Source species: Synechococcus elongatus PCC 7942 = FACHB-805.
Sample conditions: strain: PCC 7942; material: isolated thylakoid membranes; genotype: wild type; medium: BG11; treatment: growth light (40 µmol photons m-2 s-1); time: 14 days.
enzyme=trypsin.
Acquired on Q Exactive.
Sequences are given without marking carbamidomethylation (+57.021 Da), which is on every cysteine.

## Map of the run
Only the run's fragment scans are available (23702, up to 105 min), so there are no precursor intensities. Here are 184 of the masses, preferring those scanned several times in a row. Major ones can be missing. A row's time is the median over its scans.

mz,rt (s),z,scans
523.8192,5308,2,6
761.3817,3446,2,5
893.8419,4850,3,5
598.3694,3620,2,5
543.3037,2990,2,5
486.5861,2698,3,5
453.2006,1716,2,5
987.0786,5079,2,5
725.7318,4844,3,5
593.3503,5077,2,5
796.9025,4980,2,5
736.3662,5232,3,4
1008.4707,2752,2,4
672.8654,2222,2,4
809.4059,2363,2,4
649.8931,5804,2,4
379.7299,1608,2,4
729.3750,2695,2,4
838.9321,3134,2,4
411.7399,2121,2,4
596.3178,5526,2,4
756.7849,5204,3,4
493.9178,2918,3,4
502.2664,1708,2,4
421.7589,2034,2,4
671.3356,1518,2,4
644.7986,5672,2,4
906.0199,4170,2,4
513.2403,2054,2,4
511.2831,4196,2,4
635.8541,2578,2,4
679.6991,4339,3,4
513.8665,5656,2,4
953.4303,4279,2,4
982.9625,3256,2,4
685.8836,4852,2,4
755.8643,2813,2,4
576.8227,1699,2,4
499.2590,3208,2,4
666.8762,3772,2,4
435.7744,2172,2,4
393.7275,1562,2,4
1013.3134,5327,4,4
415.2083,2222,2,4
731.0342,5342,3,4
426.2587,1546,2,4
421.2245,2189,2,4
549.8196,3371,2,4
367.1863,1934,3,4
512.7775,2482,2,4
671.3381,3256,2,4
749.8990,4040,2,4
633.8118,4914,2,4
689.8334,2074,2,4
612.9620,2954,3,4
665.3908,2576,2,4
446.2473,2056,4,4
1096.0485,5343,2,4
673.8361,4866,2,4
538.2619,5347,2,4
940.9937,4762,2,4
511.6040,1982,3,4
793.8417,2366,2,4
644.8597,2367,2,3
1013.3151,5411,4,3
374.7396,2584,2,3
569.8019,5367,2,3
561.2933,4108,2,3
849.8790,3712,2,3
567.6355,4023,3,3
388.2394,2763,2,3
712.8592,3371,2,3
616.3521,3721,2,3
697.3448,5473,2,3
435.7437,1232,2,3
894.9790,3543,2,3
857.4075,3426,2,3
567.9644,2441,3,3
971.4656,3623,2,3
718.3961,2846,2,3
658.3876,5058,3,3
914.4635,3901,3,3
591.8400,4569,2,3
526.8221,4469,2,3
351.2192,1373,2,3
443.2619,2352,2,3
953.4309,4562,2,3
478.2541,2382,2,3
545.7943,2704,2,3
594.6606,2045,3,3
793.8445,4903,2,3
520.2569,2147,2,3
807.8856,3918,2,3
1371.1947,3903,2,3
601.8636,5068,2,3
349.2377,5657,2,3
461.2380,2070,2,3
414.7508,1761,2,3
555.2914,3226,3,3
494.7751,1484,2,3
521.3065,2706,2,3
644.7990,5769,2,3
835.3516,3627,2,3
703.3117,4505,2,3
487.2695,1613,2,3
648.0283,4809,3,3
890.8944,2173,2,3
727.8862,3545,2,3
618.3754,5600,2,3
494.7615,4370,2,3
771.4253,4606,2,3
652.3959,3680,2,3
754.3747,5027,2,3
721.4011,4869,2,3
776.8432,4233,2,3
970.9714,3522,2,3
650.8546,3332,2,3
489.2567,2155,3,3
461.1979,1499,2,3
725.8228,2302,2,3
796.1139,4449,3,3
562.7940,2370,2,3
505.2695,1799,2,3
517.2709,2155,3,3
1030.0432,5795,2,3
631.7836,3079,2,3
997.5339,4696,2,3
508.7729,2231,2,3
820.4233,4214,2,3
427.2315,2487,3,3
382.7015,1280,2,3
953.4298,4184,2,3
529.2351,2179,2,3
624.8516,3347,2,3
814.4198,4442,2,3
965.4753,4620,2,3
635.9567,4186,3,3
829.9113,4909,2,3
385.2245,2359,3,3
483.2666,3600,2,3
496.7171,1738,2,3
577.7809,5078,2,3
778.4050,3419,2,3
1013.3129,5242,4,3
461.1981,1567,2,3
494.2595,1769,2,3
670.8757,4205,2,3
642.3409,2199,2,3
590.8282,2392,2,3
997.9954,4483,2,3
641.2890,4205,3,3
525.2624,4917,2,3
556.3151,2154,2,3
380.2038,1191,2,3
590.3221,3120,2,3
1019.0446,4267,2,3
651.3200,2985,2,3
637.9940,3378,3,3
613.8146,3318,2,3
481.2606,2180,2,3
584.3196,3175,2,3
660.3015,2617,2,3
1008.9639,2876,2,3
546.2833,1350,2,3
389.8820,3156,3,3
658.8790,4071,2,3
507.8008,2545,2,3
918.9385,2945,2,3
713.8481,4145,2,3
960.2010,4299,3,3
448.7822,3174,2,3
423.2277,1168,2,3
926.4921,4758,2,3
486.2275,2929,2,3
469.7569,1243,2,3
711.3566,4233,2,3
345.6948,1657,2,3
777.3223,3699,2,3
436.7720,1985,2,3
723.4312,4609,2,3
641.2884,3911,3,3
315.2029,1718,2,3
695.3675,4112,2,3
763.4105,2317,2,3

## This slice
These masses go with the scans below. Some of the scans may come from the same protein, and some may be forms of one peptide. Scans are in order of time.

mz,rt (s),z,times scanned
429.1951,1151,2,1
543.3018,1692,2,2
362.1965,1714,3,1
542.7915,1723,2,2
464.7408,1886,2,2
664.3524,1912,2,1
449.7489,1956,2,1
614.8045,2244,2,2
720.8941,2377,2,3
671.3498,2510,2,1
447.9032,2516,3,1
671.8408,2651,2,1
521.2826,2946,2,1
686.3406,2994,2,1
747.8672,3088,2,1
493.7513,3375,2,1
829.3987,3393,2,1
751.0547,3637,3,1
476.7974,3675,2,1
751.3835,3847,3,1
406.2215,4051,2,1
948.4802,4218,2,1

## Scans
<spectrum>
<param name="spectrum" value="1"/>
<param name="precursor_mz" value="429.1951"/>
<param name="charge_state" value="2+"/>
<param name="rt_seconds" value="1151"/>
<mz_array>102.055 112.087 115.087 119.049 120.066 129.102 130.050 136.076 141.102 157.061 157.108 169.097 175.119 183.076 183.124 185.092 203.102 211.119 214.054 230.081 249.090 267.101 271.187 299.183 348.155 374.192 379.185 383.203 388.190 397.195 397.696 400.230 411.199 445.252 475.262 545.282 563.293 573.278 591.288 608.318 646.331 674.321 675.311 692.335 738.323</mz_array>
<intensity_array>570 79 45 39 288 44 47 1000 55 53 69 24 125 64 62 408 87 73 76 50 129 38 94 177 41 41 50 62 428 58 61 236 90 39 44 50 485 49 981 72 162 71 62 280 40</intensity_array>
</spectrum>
Candidate peptides:
1. RAAEYM[Oxidation]T	0.90
Identified fragments: y1 120.07, y2 267.10, b3 299.18, b5 591.29, b6 738.32, y1-H2O 102.06, y2-CH4SO 203.10, y2-H2O 249.09, b2-NH3 211.12, b4-NH3 411.20, b5-H2O 573.28, b6-CH4SO 674.32, a3 271.19, a5 563.29, precursor-CH4SO++ 397.20, immonium R-NH3 112.09, immonium Y 136.08

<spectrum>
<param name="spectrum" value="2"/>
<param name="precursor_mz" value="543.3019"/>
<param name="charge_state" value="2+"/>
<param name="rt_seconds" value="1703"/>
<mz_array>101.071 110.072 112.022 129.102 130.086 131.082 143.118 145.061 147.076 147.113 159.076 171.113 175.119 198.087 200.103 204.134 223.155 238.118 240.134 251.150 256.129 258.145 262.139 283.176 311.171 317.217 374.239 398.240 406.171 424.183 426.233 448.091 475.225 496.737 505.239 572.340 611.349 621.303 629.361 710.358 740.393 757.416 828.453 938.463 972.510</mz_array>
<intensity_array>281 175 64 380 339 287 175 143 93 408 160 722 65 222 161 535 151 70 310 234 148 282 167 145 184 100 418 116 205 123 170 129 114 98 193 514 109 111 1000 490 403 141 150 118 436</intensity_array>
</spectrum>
Candidate peptides:
1. IGSAQGPTGLGK	0.99
Identified fragments: y1 147.11, y2 204.13, y3 317.22, y4 374.24, y6 572.34, y7 629.36, y8 757.42, y9 828.45, y11 972.51, b2 171.11, b3 258.15, y1-H2O 129.10, y1-NH3 130.09, y7-H2O 611.35, y8-NH3 740.39, b3-H2O 240.13, b4-H2O 311.17, a2 143.12, int(SA-CO) 131.08, int(GS) 145.06, int(SA) 159.08, int(AQ) 200.10, int(GPT-H2O) 238.12, int(GPT) 256.13, int(PTGLG) 426.23, immonium Q 101.07

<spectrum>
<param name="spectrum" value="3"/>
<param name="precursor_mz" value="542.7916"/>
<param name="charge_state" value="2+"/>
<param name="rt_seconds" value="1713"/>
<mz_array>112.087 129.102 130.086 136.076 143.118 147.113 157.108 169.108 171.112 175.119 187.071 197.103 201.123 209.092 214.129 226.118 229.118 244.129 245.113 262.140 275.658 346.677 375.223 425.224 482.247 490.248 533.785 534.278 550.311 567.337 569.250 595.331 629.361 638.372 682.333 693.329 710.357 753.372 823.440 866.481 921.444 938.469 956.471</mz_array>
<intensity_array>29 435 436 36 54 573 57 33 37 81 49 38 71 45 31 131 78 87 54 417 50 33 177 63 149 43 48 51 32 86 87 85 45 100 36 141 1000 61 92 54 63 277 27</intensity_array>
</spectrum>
Candidate peptides:
1. RGPNGLDLDK	0.99
Identified fragments: y1 147.11, y2 262.14, y3 375.22, y4 490.25, b2 214.13, b4 425.22, b5 482.25, b6 595.33, b7 710.36, b8 823.44, b9 938.47, y1-H2O 129.10, y1-NH3 130.09, y2-H2O 244.13, y2-NH3 245.11, b2-NH3 197.10, b7-NH3 693.33, b7-H2O++ 346.68, b9-NH3 921.44, a6 567.34, precursor-H2O++ 533.79, precursor-NH3++ 534.28, int(GL-CO) 143.12, int(GL) 171.11, int(LD-CO) 201.12, int(LD) 229.12, immonium R-NH3 112.09

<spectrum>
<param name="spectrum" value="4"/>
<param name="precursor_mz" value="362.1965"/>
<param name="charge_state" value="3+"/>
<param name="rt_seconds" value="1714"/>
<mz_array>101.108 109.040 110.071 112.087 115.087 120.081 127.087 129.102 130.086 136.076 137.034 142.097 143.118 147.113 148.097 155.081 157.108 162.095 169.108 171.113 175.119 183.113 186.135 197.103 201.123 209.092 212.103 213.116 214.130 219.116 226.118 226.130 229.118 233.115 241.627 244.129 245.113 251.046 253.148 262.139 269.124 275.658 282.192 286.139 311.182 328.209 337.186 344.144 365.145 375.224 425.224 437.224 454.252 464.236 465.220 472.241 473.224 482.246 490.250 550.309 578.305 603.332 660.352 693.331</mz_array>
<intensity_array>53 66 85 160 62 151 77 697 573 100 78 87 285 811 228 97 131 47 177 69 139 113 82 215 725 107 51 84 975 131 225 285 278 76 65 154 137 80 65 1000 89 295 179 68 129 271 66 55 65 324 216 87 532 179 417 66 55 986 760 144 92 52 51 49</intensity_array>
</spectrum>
Same neutral mass as scan 3, in a different charge state and at about the same time. Shared peaks include scan 3's b2, b4, b5, y1, y2, y3 and y4.
Candidate peptides:
1. RGPNGLDLDK	0.99
Identified fragments: y1 147.11, y2 262.14, y3 375.22, y4 490.25, y5 603.33, y6 660.35, b2 214.13, b3 311.18, b4 425.22, b4++ 213.12, b5 482.25, b5++ 241.63, y1-H2O 129.10, y1-NH3 130.09, y2-H2O 244.13, y2-NH3 245.11, y4-H2O 472.24, y4-NH3 473.22, b2-NH3 197.10, b5-H2O 464.24, b5-NH3 465.22, b5-NH3++ 233.12, b6-NH3 578.31, b7-NH3 693.33, a2 186.14, a5 454.25, int(GP-CO) 127.09, int(GL-CO) 143.12, int(GP) 155.08, int(GL) 171.11, int(LD-CO) 201.12, int(PN) 212.10, int(LD) 229.12, int(GPN) 269.12, int(GLD) 286.14, int(DLD) 344.14, immonium K 101.11, immonium R-NH3 112.09

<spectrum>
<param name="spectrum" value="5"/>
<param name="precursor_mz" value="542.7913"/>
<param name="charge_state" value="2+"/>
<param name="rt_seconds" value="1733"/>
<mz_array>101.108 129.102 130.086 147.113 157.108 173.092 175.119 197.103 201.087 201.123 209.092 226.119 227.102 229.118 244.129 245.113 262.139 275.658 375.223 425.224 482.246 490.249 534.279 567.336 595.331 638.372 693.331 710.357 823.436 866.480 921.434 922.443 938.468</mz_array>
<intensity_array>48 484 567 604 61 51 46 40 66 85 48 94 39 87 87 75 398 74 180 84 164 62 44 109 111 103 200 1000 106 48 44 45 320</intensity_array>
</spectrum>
Same neutral mass as scan 4, in a different charge state and at about the same time. Shared peaks include that scan's b4, b5, y1, y2, y3 and y4.
Candidate peptides:
1. RGPNGLDLDK	0.99
Identified fragments: y1 147.11, y2 262.14, y3 375.22, y4 490.25, b4 425.22, b5 482.25, b6 595.33, b7 710.36, b8 823.44, b9 938.47, y1-H2O 129.10, y1-NH3 130.09, y2-H2O 244.13, y2-NH3 245.11, b2-NH3 197.10, b7-NH3 693.33, b9-NH3 921.43, a6 567.34, precursor-NH3++ 534.28, int(LD-CO) 201.12, int(LD) 229.12, immonium K 101.11, b9-NH3 13C 922.44

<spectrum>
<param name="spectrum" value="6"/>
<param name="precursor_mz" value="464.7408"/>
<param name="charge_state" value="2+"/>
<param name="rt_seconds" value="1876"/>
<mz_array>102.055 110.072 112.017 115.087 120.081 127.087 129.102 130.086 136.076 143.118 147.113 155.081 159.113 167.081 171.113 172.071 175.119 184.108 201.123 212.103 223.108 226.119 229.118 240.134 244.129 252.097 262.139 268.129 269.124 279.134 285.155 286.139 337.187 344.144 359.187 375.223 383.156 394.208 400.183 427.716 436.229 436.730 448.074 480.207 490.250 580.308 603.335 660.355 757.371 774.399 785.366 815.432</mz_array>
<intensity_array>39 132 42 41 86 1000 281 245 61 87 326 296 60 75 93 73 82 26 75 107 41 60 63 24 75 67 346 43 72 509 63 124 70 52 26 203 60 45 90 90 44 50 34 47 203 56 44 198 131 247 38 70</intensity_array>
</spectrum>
Against scan 4, the neutral mass is about 156.10 Da lighter. Recurring here: scan 4's y1, y2, y3, y4, y5 and y6. Moved by the same mass: that scan's b3 to 155.08 (b2 here), b4 to 269.12 (b3 here).
Candidate peptides:
1. GPNGLDLDK	0.99
Identified fragments: y1 147.11, y2 262.14, y3 375.22, y4 490.25, y5 603.34, y6 660.36, y7 774.40, y8++ 436.23, b2 155.08, b3 269.12, y1-H2O 129.10, y1-NH3 130.09, y2-H2O 244.13, y7-NH3 757.37, y8-NH3++ 427.72, b3-NH3 252.10, a2 127.09, int(GL-CO) 143.12, int(GL) 171.11, int(NG) 172.07, int(PN-CO) 184.11, int(LD-CO) 201.12, int(PN) 212.10, int(LD) 229.12, int(NGL) 285.16, int(GLD) 286.14, int(DLD) 344.14, int(NGLD) 400.18

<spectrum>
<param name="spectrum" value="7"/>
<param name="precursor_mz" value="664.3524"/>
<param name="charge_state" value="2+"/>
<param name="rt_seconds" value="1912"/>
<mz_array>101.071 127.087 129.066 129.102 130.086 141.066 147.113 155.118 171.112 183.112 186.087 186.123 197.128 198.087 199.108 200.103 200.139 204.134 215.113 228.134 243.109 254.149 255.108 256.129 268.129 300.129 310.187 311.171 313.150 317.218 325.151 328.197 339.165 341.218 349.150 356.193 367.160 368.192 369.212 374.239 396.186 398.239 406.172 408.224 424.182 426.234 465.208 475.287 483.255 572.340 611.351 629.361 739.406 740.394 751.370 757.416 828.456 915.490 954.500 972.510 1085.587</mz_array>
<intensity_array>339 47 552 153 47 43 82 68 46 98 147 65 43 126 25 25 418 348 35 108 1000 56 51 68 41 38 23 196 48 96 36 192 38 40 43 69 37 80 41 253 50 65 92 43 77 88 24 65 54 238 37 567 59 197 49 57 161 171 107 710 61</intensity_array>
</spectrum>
Relative to scan 2, the neutral mass is about 242.10 Da heavier. Shared peaks include scan 2's y2, y3, y4, y6, y7, y8, y9 and y11.
Candidate peptides:
1. GANIGSAQGPTGLGK	0.99
Identified fragments: y1 147.11, y2 204.13, y3 317.22, y4 374.24, y5 475.29, y6 572.34, y7 629.36, y8 757.42, y9 828.46, y10 915.49, y11 972.51, y12 1085.59, b2 129.07, b3 243.11, b4 356.19, y1-H2O 129.10, y1-NH3 130.09, y2-H2O 186.12, y7-H2O 611.35, y8-H2O 739.41, y8-NH3 740.39, y11-H2O 954.50, b4-NH3 339.17, b5-NH3 396.19, a2 101.07, a3 215.11, a4 328.20, int(IG) 171.11, int(AN) 186.09, int(PT) 199.11, int(AQ) 200.10, int(NI-CO) 200.14, int(NI) 228.13, int(GPT) 256.13, int(GPTG) 313.15, int(PTGL) 369.21, int(PTGLG) 426.23

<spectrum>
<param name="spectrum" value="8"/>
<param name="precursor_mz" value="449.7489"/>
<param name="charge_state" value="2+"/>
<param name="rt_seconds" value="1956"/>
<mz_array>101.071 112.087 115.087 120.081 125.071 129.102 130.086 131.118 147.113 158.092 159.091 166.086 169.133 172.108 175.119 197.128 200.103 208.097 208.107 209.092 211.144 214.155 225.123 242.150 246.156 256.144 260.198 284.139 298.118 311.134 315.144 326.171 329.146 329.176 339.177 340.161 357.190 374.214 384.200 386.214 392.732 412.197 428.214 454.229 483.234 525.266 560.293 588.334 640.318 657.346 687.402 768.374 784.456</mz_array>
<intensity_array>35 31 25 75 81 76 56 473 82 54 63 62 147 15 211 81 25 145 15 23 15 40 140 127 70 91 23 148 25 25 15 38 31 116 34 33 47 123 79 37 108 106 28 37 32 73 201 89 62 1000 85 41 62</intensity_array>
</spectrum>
Candidate peptides:
1. IQPWQAR	0.99
Identified fragments: y1 175.12, y2 246.16, y3 374.21, y4 560.29, y5 657.35, y5++ 329.18, b2 242.15, y1-NH3 158.09, y3-NH3 357.19, y5-NH3 640.32, y6-NH3 768.37, b2-NH3 225.12, a2 214.16, int(QA-CO) 172.11, int(QA) 200.10, int(PW-CO) 256.14, int(PW) 284.14, int(WQ) 315.14, int(QPW) 412.20, int(PWQA) 483.23, immonium Q 101.07, immonium R-NH3 112.09, immonium W 159.09

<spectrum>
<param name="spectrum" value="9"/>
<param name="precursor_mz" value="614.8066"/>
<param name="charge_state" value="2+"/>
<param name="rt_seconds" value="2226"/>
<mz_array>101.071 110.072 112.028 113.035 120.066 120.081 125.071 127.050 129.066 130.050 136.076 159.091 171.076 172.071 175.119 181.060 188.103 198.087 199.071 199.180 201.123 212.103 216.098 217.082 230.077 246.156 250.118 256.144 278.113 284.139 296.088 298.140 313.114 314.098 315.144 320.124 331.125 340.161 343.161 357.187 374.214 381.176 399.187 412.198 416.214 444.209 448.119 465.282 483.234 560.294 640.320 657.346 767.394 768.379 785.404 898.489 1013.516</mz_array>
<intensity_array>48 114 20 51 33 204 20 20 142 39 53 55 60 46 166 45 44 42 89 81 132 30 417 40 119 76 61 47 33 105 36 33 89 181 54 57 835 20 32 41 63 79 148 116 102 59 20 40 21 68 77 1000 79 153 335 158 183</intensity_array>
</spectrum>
Against scan 8, this peptide measures about 330.12 Da heavier. Recurring here: scan 8's y1, y2, y3, y4 and y5.
Candidate peptides:
1. TNDIQPWQAR	0.99
Identified fragments: y1 175.12, y2 246.16, y3 374.21, y4 560.29, y5 657.35, y6 785.40, y7 898.49, y8 1013.52, b2 216.10, b3 331.13, b4 444.21, y3-NH3 357.19, y5-NH3 640.32, y6-NH3 768.38, b2-H2O 198.09, b2-NH3 199.07, b3-H2O 313.11, b3-NH3 314.10, a2 188.10, a4 416.21, int(ND) 230.08, int(PW-CO) 256.14, int(PW) 284.14, int(WQ) 315.14, int(NDI) 343.16, int(QPW) 412.20, int(PWQA) 483.23, immonium Q 101.07, immonium W 159.09

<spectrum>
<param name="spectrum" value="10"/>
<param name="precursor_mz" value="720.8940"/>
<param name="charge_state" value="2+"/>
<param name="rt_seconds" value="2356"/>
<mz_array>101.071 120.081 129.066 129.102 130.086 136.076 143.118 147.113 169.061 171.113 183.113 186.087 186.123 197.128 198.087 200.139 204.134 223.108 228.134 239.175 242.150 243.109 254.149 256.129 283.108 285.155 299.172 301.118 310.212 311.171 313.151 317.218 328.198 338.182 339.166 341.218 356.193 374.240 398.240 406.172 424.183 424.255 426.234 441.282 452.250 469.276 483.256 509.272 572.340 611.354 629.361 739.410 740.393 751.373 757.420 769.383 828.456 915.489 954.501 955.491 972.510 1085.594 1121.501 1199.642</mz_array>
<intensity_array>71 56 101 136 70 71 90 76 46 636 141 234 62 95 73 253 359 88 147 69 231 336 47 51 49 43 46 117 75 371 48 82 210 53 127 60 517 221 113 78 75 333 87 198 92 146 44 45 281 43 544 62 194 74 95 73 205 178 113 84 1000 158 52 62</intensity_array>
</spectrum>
Relative to scan 7, this peptide measures about 113.08 Da heavier. Shared peaks include that scan's y4, y6, y7, y8, y9, y10, y11 and y12. Shifted by that mass: scan 7's b2 to 242.15 (b3 here), b3 to 356.19 (b4 here), b4 to 469.28 (b5 here).
Candidate peptides:
1. LGANIGSAQGPTGLGK	0.99
Identified fragments: y1 147.11, y2 204.13, y3 317.22, y4 374.24, y6 572.34, y7 629.36, y8 757.42, y9 828.46, y10 915.49, y11 972.51, y12 1085.59, y13 1199.64, b2 171.11, b3 242.15, b4 356.19, b5 469.28, y1-H2O 129.10, y1-NH3 130.09, y2-H2O 186.12, y7-H2O 611.35, y8-H2O 739.41, y8-NH3 740.39, y11-H2O 954.50, y11-NH3 955.49, b4-H2O 338.18, b4-NH3 339.17, b5-NH3 452.25, b6-NH3 509.27, a2 143.12, a4 328.20, a5 441.28, int(GA) 129.07, int(AN) 186.09, int(NI-CO) 200.14, int(NI) 228.13, int(GAN) 243.11, int(GPT) 256.13, int(NIG) 285.16, int(ANI) 299.17, int(GPTG) 313.15, int(PTGLG) 426.23, immonium Q 101.07

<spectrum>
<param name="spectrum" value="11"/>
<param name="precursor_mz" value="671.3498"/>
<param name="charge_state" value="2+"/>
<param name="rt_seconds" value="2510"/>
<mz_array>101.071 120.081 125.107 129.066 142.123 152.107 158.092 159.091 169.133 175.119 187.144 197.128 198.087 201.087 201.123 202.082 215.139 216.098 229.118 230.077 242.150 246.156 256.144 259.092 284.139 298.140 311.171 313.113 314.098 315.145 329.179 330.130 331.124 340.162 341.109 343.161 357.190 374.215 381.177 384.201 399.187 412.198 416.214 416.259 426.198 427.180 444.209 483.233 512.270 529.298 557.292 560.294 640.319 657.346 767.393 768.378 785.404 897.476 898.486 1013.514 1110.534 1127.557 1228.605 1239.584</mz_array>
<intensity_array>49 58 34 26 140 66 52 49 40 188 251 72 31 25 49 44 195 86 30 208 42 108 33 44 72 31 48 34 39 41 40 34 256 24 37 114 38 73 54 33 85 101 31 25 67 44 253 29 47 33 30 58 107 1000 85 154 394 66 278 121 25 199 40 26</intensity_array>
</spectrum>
Relative to scan 9, this peptide measures about 113.09 Da heavier. Shared peaks include scan 9's y1, y2, y3, y4, y5, y6, y7 and y8. Shifted by that mass: that scan's b2 to 329.18 (b3 here), b3 to 444.21 (b4 here), b4 to 557.29 (b5 here).
Candidate peptides:
1. LTNDIQPWQAR	0.99
Identified fragments: y1 175.12, y2 246.16, y3 374.22, y4 560.29, y5 657.35, y6 785.40, y7 898.49, y8 1013.51, y9 1127.56, y10 1228.61, b2 215.14, b3 329.18, b4 444.21, b5 557.29, y1-NH3 158.09, y3-NH3 357.19, y5-NH3 640.32, y6-NH3 768.38, y9-NH3 1110.53, b2-H2O 197.13, b3-H2O 311.17, b4-H2O 426.20, b4-NH3 427.18, a2 187.14, a4 416.21, a5 529.30, int(TN-H2O) 198.09, int(DI-CO) 201.12, int(ND-CO) 202.08, int(TN) 216.10, int(DI) 229.12, int(ND) 230.08, int(IQ) 242.15, int(PW-CO) 256.14, int(PW) 284.14, int(TND-H2O) 313.11, int(WQ) 315.15, int(TND) 331.12, int(NDI) 343.16, int(QPW) 412.20, int(PWQA) 483.23, immonium Q 101.07, immonium W 159.09

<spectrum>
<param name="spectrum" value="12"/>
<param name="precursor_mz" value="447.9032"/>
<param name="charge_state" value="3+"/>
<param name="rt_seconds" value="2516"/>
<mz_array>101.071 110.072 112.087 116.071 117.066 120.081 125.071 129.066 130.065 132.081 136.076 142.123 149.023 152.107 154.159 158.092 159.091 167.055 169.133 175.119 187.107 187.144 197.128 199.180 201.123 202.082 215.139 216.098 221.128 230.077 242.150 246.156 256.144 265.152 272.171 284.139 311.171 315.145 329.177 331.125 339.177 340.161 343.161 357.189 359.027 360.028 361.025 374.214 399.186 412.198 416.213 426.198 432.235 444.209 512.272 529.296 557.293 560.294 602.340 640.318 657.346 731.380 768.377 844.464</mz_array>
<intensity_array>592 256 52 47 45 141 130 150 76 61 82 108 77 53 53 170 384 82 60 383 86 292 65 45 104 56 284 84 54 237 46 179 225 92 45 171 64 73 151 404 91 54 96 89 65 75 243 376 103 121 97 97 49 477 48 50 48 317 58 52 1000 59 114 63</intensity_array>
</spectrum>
Same neutral mass as scan 11, in a different charge state and at about the same time. The peaks in common include that scan's b2, b4, b5, y1, y2, y3, y4 and y5.
Candidate peptides:
1. LTNDIQPWQAR	0.99
Identified fragments: y1 175.12, y2 246.16, y3 374.21, y4 560.29, y5 657.35, b2 215.14, b4 444.21, b5 557.29, y1-NH3 158.09, y3-NH3 357.19, y5-NH3 640.32, y6-NH3 768.38, b2-H2O 197.13, b3-H2O 311.17, b4-H2O 426.20, a2 187.14, a4 416.21, a5 529.30, int(ND-CO) 202.08, int(TN) 216.10, int(ND) 230.08, int(IQ) 242.15, int(PW-CO) 256.14, int(PW) 284.14, int(WQ) 315.15, int(TND) 331.13, int(NDI) 343.16, int(QPW) 412.20, immonium Q 101.07, immonium R-NH3 112.09, immonium W 159.09

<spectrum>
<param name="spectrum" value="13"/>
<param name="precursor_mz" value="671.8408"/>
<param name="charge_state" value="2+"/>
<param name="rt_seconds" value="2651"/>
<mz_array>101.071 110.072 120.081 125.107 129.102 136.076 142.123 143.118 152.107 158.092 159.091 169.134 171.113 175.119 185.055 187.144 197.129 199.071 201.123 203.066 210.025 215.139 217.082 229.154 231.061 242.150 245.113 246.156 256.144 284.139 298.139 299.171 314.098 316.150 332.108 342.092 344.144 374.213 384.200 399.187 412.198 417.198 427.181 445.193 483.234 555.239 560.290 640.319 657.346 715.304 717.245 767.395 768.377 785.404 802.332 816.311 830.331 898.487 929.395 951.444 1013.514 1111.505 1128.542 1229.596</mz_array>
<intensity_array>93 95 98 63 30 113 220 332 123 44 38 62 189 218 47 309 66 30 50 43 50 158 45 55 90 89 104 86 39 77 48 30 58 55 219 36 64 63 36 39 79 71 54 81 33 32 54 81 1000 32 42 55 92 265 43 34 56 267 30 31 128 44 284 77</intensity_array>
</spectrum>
Relative to scan 12, the neutral mass is about 0.98 Da heavier. Shared peaks include scan 12's b2, y1, y2, y3, y4 and y5. Moved by the same mass: scan 12's b4 to 445.19.
Candidate peptides:
1. LTN[Deamidated]DIQPWQAR	0.99
Identified fragments: y1 175.12, y2 246.16, y3 374.21, y4 560.29, y5 657.35, y6 785.40, y7 898.49, y8 1013.51, y9 1128.54, y10 1229.60, b2 215.14, b4 445.19, y1-NH3 158.09, y5-NH3 640.32, y6-NH3 768.38, y9-NH3 1111.51, b2-H2O 197.13, b4-H2O 427.18, a2 187.14, a4 417.20, int(TN[Deamidated]-H2O) 199.07, int(N[Deamidated]D-CO) 203.07, int(TN[Deamidated]) 217.08, int(N[Deamidated]D) 231.06, int(IQ) 242.15, int(PW-CO) 256.14, int(PW) 284.14, int(TN[Deamidated]D-H2O) 314.10, int(TN[Deamidated]D) 332.11, int(N[Deamidated]DI) 344.14, int(QPW) 412.20, int(PWQA) 483.23, immonium Q 101.07, immonium W 159.09

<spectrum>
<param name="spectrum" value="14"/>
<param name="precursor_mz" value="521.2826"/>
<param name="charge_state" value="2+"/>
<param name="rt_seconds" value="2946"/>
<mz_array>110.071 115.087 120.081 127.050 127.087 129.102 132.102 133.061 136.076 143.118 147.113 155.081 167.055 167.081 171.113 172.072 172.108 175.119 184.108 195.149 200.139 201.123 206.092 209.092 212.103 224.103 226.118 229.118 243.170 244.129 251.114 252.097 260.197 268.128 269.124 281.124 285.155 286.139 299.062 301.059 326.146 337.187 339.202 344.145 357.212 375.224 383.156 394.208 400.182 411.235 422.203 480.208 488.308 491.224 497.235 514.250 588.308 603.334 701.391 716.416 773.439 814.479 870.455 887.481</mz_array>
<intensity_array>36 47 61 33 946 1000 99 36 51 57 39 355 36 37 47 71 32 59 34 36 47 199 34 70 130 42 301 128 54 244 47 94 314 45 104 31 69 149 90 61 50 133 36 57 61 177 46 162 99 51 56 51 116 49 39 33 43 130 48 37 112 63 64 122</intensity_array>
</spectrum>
Relative to scan 6, this peptide measures about 113.08 Da heavier. Recurring here: that scan's b2 and b3. Moved by the same mass: that scan's y1 to 260.20 (y2 here), y2 to 375.22 (y3 here), y3 to 488.31 (y4 here), y4 to 603.33 (y5 here), y5 to 716.42 (y6 here).
Candidate peptides:
1. GPNGLDLDKL	0.99
Identified fragments: y1 132.10, y2 260.20, y3 375.22, y4 488.31, y5 603.33, y6 716.42, y7 773.44, y8 887.48, b2 155.08, b3 269.12, b4 326.15, y2-NH3 243.17, y3-H2O 357.21, y8-NH3 870.46, b3-H2O 251.11, b3-NH3 252.10, b5-NH3 422.20, a2 127.09, int(GL-CO) 143.12, int(GL) 171.11, int(NG) 172.07, int(PN-CO) 184.11, int(LD-CO) 201.12, int(PN) 212.10, int(LD) 229.12, int(DK) 244.13, int(NGL) 285.16, int(GLD) 286.14, int(DLD) 344.15, int(NGLD) 400.18, int(PNGLD) 497.24

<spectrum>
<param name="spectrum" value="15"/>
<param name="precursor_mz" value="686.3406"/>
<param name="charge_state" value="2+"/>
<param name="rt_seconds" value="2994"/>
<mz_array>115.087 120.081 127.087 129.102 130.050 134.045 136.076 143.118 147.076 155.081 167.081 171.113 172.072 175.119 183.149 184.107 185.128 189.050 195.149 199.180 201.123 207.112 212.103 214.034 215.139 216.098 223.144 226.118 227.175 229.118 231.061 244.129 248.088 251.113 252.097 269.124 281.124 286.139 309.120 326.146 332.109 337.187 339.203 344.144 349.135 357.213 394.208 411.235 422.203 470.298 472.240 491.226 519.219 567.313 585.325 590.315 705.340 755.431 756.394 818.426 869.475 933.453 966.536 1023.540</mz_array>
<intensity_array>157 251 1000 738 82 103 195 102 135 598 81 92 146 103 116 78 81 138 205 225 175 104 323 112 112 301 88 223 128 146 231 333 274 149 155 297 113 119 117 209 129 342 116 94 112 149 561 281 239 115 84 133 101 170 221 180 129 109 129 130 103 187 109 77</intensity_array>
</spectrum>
Relative to scan 14, the neutral mass is about 330.12 Da heavier. Recurring here: scan 14's b2, b3 and b4. Moved by the same mass: scan 14's y2 to 590.32 (y5 here), y3 to 705.34 (y6 here), y4 to 818.43 (y7 here), y5 to 933.45 (y8 here).
Candidate peptides:
1. GPNGLDLDKLTND	0.99
Identified fragments: y1 134.05, y2 248.09, y3 349.14, y5 590.32, y6 705.34, y7 818.43, y8 933.45, b2 155.08, b3 269.12, b4 326.15, b10 1023.54, y2-NH3 231.06, y3-NH3 332.11, b3-H2O 251.11, b3-NH3 252.10, b4-NH3 309.12, b5-NH3 422.20, a2 127.09, int(GLD) 286.14, int(DLD) 344.14, int(LDK) 357.21, int(LDKL) 470.30, int(DLDK) 472.24

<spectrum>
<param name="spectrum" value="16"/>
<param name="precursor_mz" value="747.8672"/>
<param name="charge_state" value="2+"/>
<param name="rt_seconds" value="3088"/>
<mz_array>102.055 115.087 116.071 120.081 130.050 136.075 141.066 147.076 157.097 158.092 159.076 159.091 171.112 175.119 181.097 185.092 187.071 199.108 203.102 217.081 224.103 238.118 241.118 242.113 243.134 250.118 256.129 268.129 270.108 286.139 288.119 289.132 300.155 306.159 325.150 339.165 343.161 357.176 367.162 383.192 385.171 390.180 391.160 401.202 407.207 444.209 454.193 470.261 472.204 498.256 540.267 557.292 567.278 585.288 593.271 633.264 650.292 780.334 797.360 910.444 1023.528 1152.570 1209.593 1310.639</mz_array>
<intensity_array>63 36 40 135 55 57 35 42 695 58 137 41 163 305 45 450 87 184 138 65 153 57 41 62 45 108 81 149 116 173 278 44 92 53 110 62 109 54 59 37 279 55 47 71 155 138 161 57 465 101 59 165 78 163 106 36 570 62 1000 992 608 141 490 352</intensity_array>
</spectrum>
Candidate peptides:
1. SPTGEIIFGGETMR	0.99
Identified fragments: y1 175.12, y2 306.16, y3 407.21, y5 593.27, y6 650.29, y7 797.36, y8 910.44, y9 1023.53, y10 1152.57, y11 1209.59, y12 1310.64, b2 185.09, b3 286.14, b4 343.16, b5 472.20, b6 585.29, y1-NH3 158.09, y2-NH3 289.13, y3-NH3 390.18, y6-NH3 633.26, y7-NH3 780.33, b3-H2O 268.13, b4-H2O 325.15, b5-H2O 454.19, b6-H2O 567.28, a2 157.10, a5 444.21, a6 557.29, int(TG-H2O) 141.07, int(TG) 159.08, int(PT-CO) 171.11, int(PT-H2O) 181.10, int(GE) 187.07, int(PT) 199.11, int(PTG-H2O) 238.12, int(EI) 243.13, int(PTG) 256.13, int(TGE-H2O) 270.11, int(TGE) 288.12, int(GEI) 300.16, int(PTGE) 385.17, int(FGGE) 391.16, int(TGEI) 401.20, int(PTGEI) 498.26, immonium E 102.06, immonium F 120.08

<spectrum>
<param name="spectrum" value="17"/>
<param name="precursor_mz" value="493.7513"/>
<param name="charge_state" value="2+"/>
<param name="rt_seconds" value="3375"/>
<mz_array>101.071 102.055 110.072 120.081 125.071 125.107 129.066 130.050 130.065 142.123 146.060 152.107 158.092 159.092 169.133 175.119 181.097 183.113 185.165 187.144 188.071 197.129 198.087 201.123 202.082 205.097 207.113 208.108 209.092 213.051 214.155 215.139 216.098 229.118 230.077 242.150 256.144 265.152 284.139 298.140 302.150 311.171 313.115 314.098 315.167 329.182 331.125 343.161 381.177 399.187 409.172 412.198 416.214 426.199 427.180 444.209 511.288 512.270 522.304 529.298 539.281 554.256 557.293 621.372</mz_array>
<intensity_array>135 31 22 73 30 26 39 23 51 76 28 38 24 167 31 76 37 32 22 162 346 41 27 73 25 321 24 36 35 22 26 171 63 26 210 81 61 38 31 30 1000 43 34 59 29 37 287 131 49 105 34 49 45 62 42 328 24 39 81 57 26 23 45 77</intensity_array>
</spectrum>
Against scan 11, the neutral mass is about 355.20 Da lighter. Shared peaks include scan 11's b2, b3, b4 and b5. Shifted by that mass: that scan's y4 to 205.10 (y1 here), y5 to 302.15 (y2 here).
Candidate peptides:
1. LTNDIQPW	0.99
Identified fragments: y1 205.10, y2 302.15, b2 215.14, b3 329.18, b4 444.21, b5 557.29, y2-H2O 284.14, y3-H2O 412.20, b2-H2O 197.13, b3-H2O 311.17, b4-H2O 426.20, b4-NH3 427.18, b5-H2O 539.28, a2 187.14, a4 416.21, a5 529.30, int(TN-H2O) 198.09, int(DI-CO) 201.12, int(ND-CO) 202.08, int(IQ-CO) 214.16, int(TN) 216.10, int(DI) 229.12, int(ND) 230.08, int(IQ) 242.15, int(TND-H2O) 313.12, int(TND) 331.13, int(NDI) 343.16, immonium Q 101.07, immonium W 159.09

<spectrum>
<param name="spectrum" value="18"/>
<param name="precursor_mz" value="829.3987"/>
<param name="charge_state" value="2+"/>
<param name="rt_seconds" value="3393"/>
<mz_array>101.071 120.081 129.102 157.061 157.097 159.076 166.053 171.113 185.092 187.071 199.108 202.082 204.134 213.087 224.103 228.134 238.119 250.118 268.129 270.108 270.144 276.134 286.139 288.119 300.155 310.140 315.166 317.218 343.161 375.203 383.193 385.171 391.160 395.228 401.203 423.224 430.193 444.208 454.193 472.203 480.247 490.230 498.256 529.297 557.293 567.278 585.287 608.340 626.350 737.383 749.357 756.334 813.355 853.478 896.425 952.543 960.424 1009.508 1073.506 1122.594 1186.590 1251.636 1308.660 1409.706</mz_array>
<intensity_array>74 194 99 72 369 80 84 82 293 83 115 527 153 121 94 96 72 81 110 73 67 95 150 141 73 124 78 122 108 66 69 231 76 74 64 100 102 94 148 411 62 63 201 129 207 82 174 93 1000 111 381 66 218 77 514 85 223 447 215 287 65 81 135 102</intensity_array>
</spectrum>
Compared with scan 16, the neutral mass is about 163.06 Da heavier. Recurring here: scan 16's b2, b3, b4, b5 and b6. Shifted by that mass: that scan's y5 to 756.33 (y6 here), y6 to 813.36 (y7 here), y7 to 960.42 (y8 here), y8 to 1073.51 (y9 here), y9 to 1186.59 (y10 here).
Candidate peptides:
1. SPTGEIIFGGETM[Oxidation]RF	0.99
Identified fragments: y6 756.33, y7 813.36, y8 960.42, y9 1073.51, y10 1186.59, b2 185.09, b3 286.14, b4 343.16, b5 472.20, b6 585.29, y7-CH4SO 749.36, y8-CH4SO 896.43, y9-CH4SO 1009.51, y10-CH4SO 1122.59, y11-CH4SO 1251.64, y12-CH4SO 1308.66, y13-CH4SO 1409.71, b3-H2O 268.13, b5-H2O 454.19, b6-H2O 567.28, a2 157.10, a4 315.17, a5 444.21, a6 557.29, int(TGE-H2O) 270.11, int(TGE) 288.12, int(GEI) 300.16, int(IFGG) 375.20, int(PTGE) 385.17, int(FGGE) 391.16, int(TGEI) 401.20, int(PTGEI) 498.26, immonium F 120.08

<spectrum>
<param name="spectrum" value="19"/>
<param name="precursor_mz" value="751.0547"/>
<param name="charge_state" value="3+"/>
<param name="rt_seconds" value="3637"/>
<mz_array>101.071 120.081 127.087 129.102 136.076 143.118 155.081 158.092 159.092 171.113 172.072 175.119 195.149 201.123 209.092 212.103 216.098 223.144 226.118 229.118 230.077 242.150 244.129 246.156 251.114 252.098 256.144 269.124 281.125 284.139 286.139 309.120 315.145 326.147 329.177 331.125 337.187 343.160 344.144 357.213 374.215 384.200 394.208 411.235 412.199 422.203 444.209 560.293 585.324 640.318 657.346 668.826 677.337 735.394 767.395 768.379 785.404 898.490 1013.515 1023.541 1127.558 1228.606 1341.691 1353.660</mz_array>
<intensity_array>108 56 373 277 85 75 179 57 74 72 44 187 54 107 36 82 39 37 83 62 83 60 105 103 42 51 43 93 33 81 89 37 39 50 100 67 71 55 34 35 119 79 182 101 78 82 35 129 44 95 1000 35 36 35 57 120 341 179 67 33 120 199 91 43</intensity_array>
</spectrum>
Against scan 15, the neutral mass is about 879.48 Da heavier. Recurring here: scan 15's b2, b3, b4 and b10. Moved by the same mass: that scan's y1 to 1013.52 (y8 here), y2 to 1127.56 (y9 here), y3 to 1228.61 (y10 here).
Candidate peptides:
1. GPNGLDLDKLTNDIQPWQAR	0.99
Identified fragments: y1 175.12, y2 246.16, y3 374.22, y4 560.29, y5 657.35, y5++ 329.18, y6 785.40, y7 898.49, y8 1013.52, y9 1127.56, y10 1228.61, y11 1341.69, y12++ 735.39, b2 155.08, b3 269.12, b4 326.15, b10 1023.54, b13 1353.66, b13++ 677.34, y1-NH3 158.09, y5-NH3 640.32, y6-NH3 768.38, b3-H2O 251.11, b3-NH3 252.10, b4-NH3 309.12, b5-NH3 422.20, b13-NH3++ 668.83, a2 127.09, int(GL-CO) 143.12, int(GL) 171.11, int(NG) 172.07, int(LD-CO) 201.12, int(PN) 212.10, int(TN) 216.10, int(QP) 226.12, int(LD) 229.12, int(ND) 230.08, int(IQ) 242.15, int(DK) 244.13, int(PW-CO) 256.14, int(PW) 284.14, int(GLD) 286.14, int(WQ) 315.15, int(TND) 331.13, int(NDI) 343.16, int(DLD) 344.14, int(LDK) 357.21, int(QPW) 412.20, int(LTND) 444.21, immonium Q 101.07, immonium W 159.09

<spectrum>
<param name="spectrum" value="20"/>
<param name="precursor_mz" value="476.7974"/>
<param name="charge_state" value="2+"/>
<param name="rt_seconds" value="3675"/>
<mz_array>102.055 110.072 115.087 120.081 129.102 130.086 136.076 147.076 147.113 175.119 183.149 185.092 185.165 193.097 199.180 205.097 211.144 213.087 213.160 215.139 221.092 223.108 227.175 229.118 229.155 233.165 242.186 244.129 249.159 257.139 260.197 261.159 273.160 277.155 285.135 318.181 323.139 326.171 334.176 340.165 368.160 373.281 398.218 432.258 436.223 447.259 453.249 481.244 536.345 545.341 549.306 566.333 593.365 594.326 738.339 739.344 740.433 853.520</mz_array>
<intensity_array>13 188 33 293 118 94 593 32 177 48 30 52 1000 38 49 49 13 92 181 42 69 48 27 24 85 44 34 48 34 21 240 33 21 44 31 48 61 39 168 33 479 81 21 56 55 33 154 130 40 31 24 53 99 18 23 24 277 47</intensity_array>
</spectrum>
Candidate peptides:
1. VIFGYLLK	0.99
Identified fragments: y1 147.11, y2 260.20, y3 373.28, y4 536.35, y5 593.37, y6 740.43, y7 853.52, b2 213.16, y1-H2O 129.10, y1-NH3 130.09, y2-H2O 242.19, a2 185.17, int(GY-CO) 193.10, int(LL-CO) 199.18, int(FG) 205.10, int(GY) 221.09, int(LL) 227.18, int(IF-CO) 233.17, int(YL-CO) 249.16, int(IF) 261.16, int(YL) 277.16, int(IFG) 318.18, int(GYL) 334.18, int(FGY) 368.16, int(GYLL) 447.26, int(IFGY) 481.24, immonium F 120.08, immonium Y 136.08

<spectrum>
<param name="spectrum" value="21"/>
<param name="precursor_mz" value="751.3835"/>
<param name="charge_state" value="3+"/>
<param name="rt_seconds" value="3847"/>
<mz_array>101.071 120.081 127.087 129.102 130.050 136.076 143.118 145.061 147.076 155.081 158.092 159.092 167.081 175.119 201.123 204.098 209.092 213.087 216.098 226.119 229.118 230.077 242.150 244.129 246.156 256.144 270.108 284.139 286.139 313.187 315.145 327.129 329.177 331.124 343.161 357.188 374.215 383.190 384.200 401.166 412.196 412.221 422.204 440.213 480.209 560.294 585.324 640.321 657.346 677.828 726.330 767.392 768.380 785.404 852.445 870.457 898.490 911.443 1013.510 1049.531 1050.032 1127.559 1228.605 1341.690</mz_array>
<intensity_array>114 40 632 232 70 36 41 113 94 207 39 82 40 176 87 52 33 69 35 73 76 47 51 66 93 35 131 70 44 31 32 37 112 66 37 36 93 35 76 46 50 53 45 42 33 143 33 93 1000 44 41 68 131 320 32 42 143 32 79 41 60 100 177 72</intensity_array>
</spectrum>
Against scan 19, this peptide measures about 0.99 Da heavier. Shared peaks include scan 19's y5, y5++, y6, y7, y8, y9, y10 and y11. Shifted by that mass, divided by the ion's charge: that scan's b3 to 270.11, b4 to 327.13, b13++ to 677.83.
Candidate peptides:
1. GPN[Deamidated]GLDLDKLTNDIQPWQAR	0.99
Identified fragments: y1 175.12, y2 246.16, y3 374.22, y4 560.29, y5 657.35, y5++ 329.18, y6 785.40, y7 898.49, y8 1013.51, y9 1127.56, y10 1228.61, y11 1341.69, y18++ 1049.53, b2 155.08, b3 270.11, b4 327.13, b5 440.21, b9 911.44, b13++ 677.83, y1-NH3 158.09, y3-NH3 357.19, y5-NH3 640.32, y6-NH3 768.38, b5-H2O 422.20, a2 127.09, a5 412.22, int(LD-CO) 201.12, int(PN[Deamidated]) 213.09, int(TN) 216.10, int(QP) 226.12, int(LD) 229.12, int(ND) 230.08, int(IQ) 242.15, int(DK) 244.13, int(PW-CO) 256.14, int(PW) 284.14, int(N[Deamidated]GL) 286.14, int(WQ) 315.15, int(TND) 331.12, int(NDI) 343.16, int(PN[Deamidated]GL) 383.19, int(N[Deamidated]GLD) 401.17, int(QPW) 412.20, immonium Q 101.07, immonium W 159.09, y18++ 13C 1050.03

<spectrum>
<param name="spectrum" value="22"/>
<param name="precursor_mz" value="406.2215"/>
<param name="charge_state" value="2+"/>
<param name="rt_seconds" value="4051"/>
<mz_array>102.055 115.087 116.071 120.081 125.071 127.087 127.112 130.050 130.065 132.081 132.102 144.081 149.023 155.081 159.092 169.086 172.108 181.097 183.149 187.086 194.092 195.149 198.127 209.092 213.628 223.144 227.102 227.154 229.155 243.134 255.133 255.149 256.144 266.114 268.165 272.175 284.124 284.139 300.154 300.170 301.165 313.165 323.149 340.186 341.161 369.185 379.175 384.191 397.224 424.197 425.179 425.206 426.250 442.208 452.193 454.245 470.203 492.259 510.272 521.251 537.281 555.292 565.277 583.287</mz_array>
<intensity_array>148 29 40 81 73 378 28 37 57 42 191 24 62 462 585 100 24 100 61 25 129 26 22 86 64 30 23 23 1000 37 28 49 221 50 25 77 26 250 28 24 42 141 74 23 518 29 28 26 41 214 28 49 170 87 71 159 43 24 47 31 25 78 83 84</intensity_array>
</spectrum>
Candidate peptides:
1. GPWLEPL	0.95
Identified fragments: y1 132.10, y2 229.16, b2 155.08, b3 341.16, b4 454.25, b5 583.29, y3-H2O 340.19, b3-H2O 323.15, b5-H2O 565.28, a2 127.09, a3 313.17, a4 426.25, a5 555.29, int(EP-H2O) 209.09, int(EP) 227.10, int(LE) 243.13, int(PW-CO) 256.14, int(WL-CO) 272.18, int(PW) 284.14, int(WL) 300.17, int(PWL) 397.22, immonium E 102.06, immonium W 159.09

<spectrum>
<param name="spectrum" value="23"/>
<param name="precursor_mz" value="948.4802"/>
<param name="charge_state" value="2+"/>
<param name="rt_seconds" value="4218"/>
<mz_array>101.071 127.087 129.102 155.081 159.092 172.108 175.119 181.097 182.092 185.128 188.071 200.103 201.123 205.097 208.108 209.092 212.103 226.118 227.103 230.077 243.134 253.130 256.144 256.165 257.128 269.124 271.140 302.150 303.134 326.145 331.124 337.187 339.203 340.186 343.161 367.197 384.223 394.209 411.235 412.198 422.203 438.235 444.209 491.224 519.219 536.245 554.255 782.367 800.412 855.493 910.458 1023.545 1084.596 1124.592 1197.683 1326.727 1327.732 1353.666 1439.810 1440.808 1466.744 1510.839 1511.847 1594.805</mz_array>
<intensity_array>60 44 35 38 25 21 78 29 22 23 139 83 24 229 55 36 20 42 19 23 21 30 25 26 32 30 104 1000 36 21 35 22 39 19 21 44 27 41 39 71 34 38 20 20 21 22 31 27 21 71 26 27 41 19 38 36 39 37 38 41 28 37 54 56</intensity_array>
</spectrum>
Against scan 19, this peptide measures about 355.20 Da lighter. Shared peaks include that scan's b2, b3, b4, b10 and b13. Shifted by that mass: that scan's y4 to 205.10 (y1 here), y5 to 302.15 (y2 here).
Candidate peptides:
1. GPNGLDLDKLTNDIQPW	0.99
Identified fragments: y1 205.10, y2 302.15, b2 155.08, b3 269.12, b4 326.15, b6 554.26, b8 782.37, b9 910.46, b10 1023.55, b11 1124.59, b13 1353.67, b14 1466.74, b15 1594.81, y3-H2O 412.20, b5-NH3 422.20, b6-H2O 536.25, a2 127.09, int(PN) 212.10, int(QP) 226.12, int(ND) 230.08, int(TND) 331.12, int(IQP) 339.20, int(NDI) 343.16, int(LTND) 444.21, immonium Q 101.07, immonium W 159.09

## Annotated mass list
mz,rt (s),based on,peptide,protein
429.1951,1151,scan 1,RAAEYM[Oxidation]T,psbC
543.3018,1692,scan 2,IGSAQGPTGLGK,psbC
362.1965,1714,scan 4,RGPNGLDLDK,psbC
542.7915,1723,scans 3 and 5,RGPNGLDLDK,psbC
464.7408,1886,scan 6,GPNGLDLDK,psbC
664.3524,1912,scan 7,GANIGSAQGPTGLGK,psbC
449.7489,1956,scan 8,IQPWQAR,psbC
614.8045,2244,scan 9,TNDIQPWQAR,psbC
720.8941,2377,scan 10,LGANIGSAQGPTGLGK,psbC
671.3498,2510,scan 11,LTNDIQPWQAR,psbC
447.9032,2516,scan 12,LTNDIQPWQAR,psbC
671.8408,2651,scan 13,LTN[Deamidated]DIQPWQAR,psbC
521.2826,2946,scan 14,GPNGLDLDKL,psbC
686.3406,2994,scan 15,GPNGLDLDKLTND,psbC
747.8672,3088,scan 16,SPTGEIIFGGETMR,psbC
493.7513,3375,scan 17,LTNDIQPW,psbC
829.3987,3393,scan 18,SPTGEIIFGGETM[Oxidation]RF,psbC
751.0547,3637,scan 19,GPNGLDLDKLTNDIQPWQAR,psbC
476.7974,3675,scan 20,VIFGYLLK,psbC
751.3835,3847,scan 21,GPN[Deamidated]GLDLDKLTNDIQPWQAR,psbC
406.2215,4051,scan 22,GPWLEPL,psbC
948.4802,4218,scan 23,GPNGLDLDKLTNDIQPW,psbC

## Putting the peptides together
- Scans 1, 2, 3, 4, 5, 6, 7, 8, 9, 10, 11, 12, 13, 14, 15, 16, 17, 18, 19, 20, 21, 22 and 23: 18 peptides of Photosystem II CP43 reaction center protein (psbC, P11004). These scans cover residues 196-203, 312-327, 332-346 and 351-385 of its 461 residues.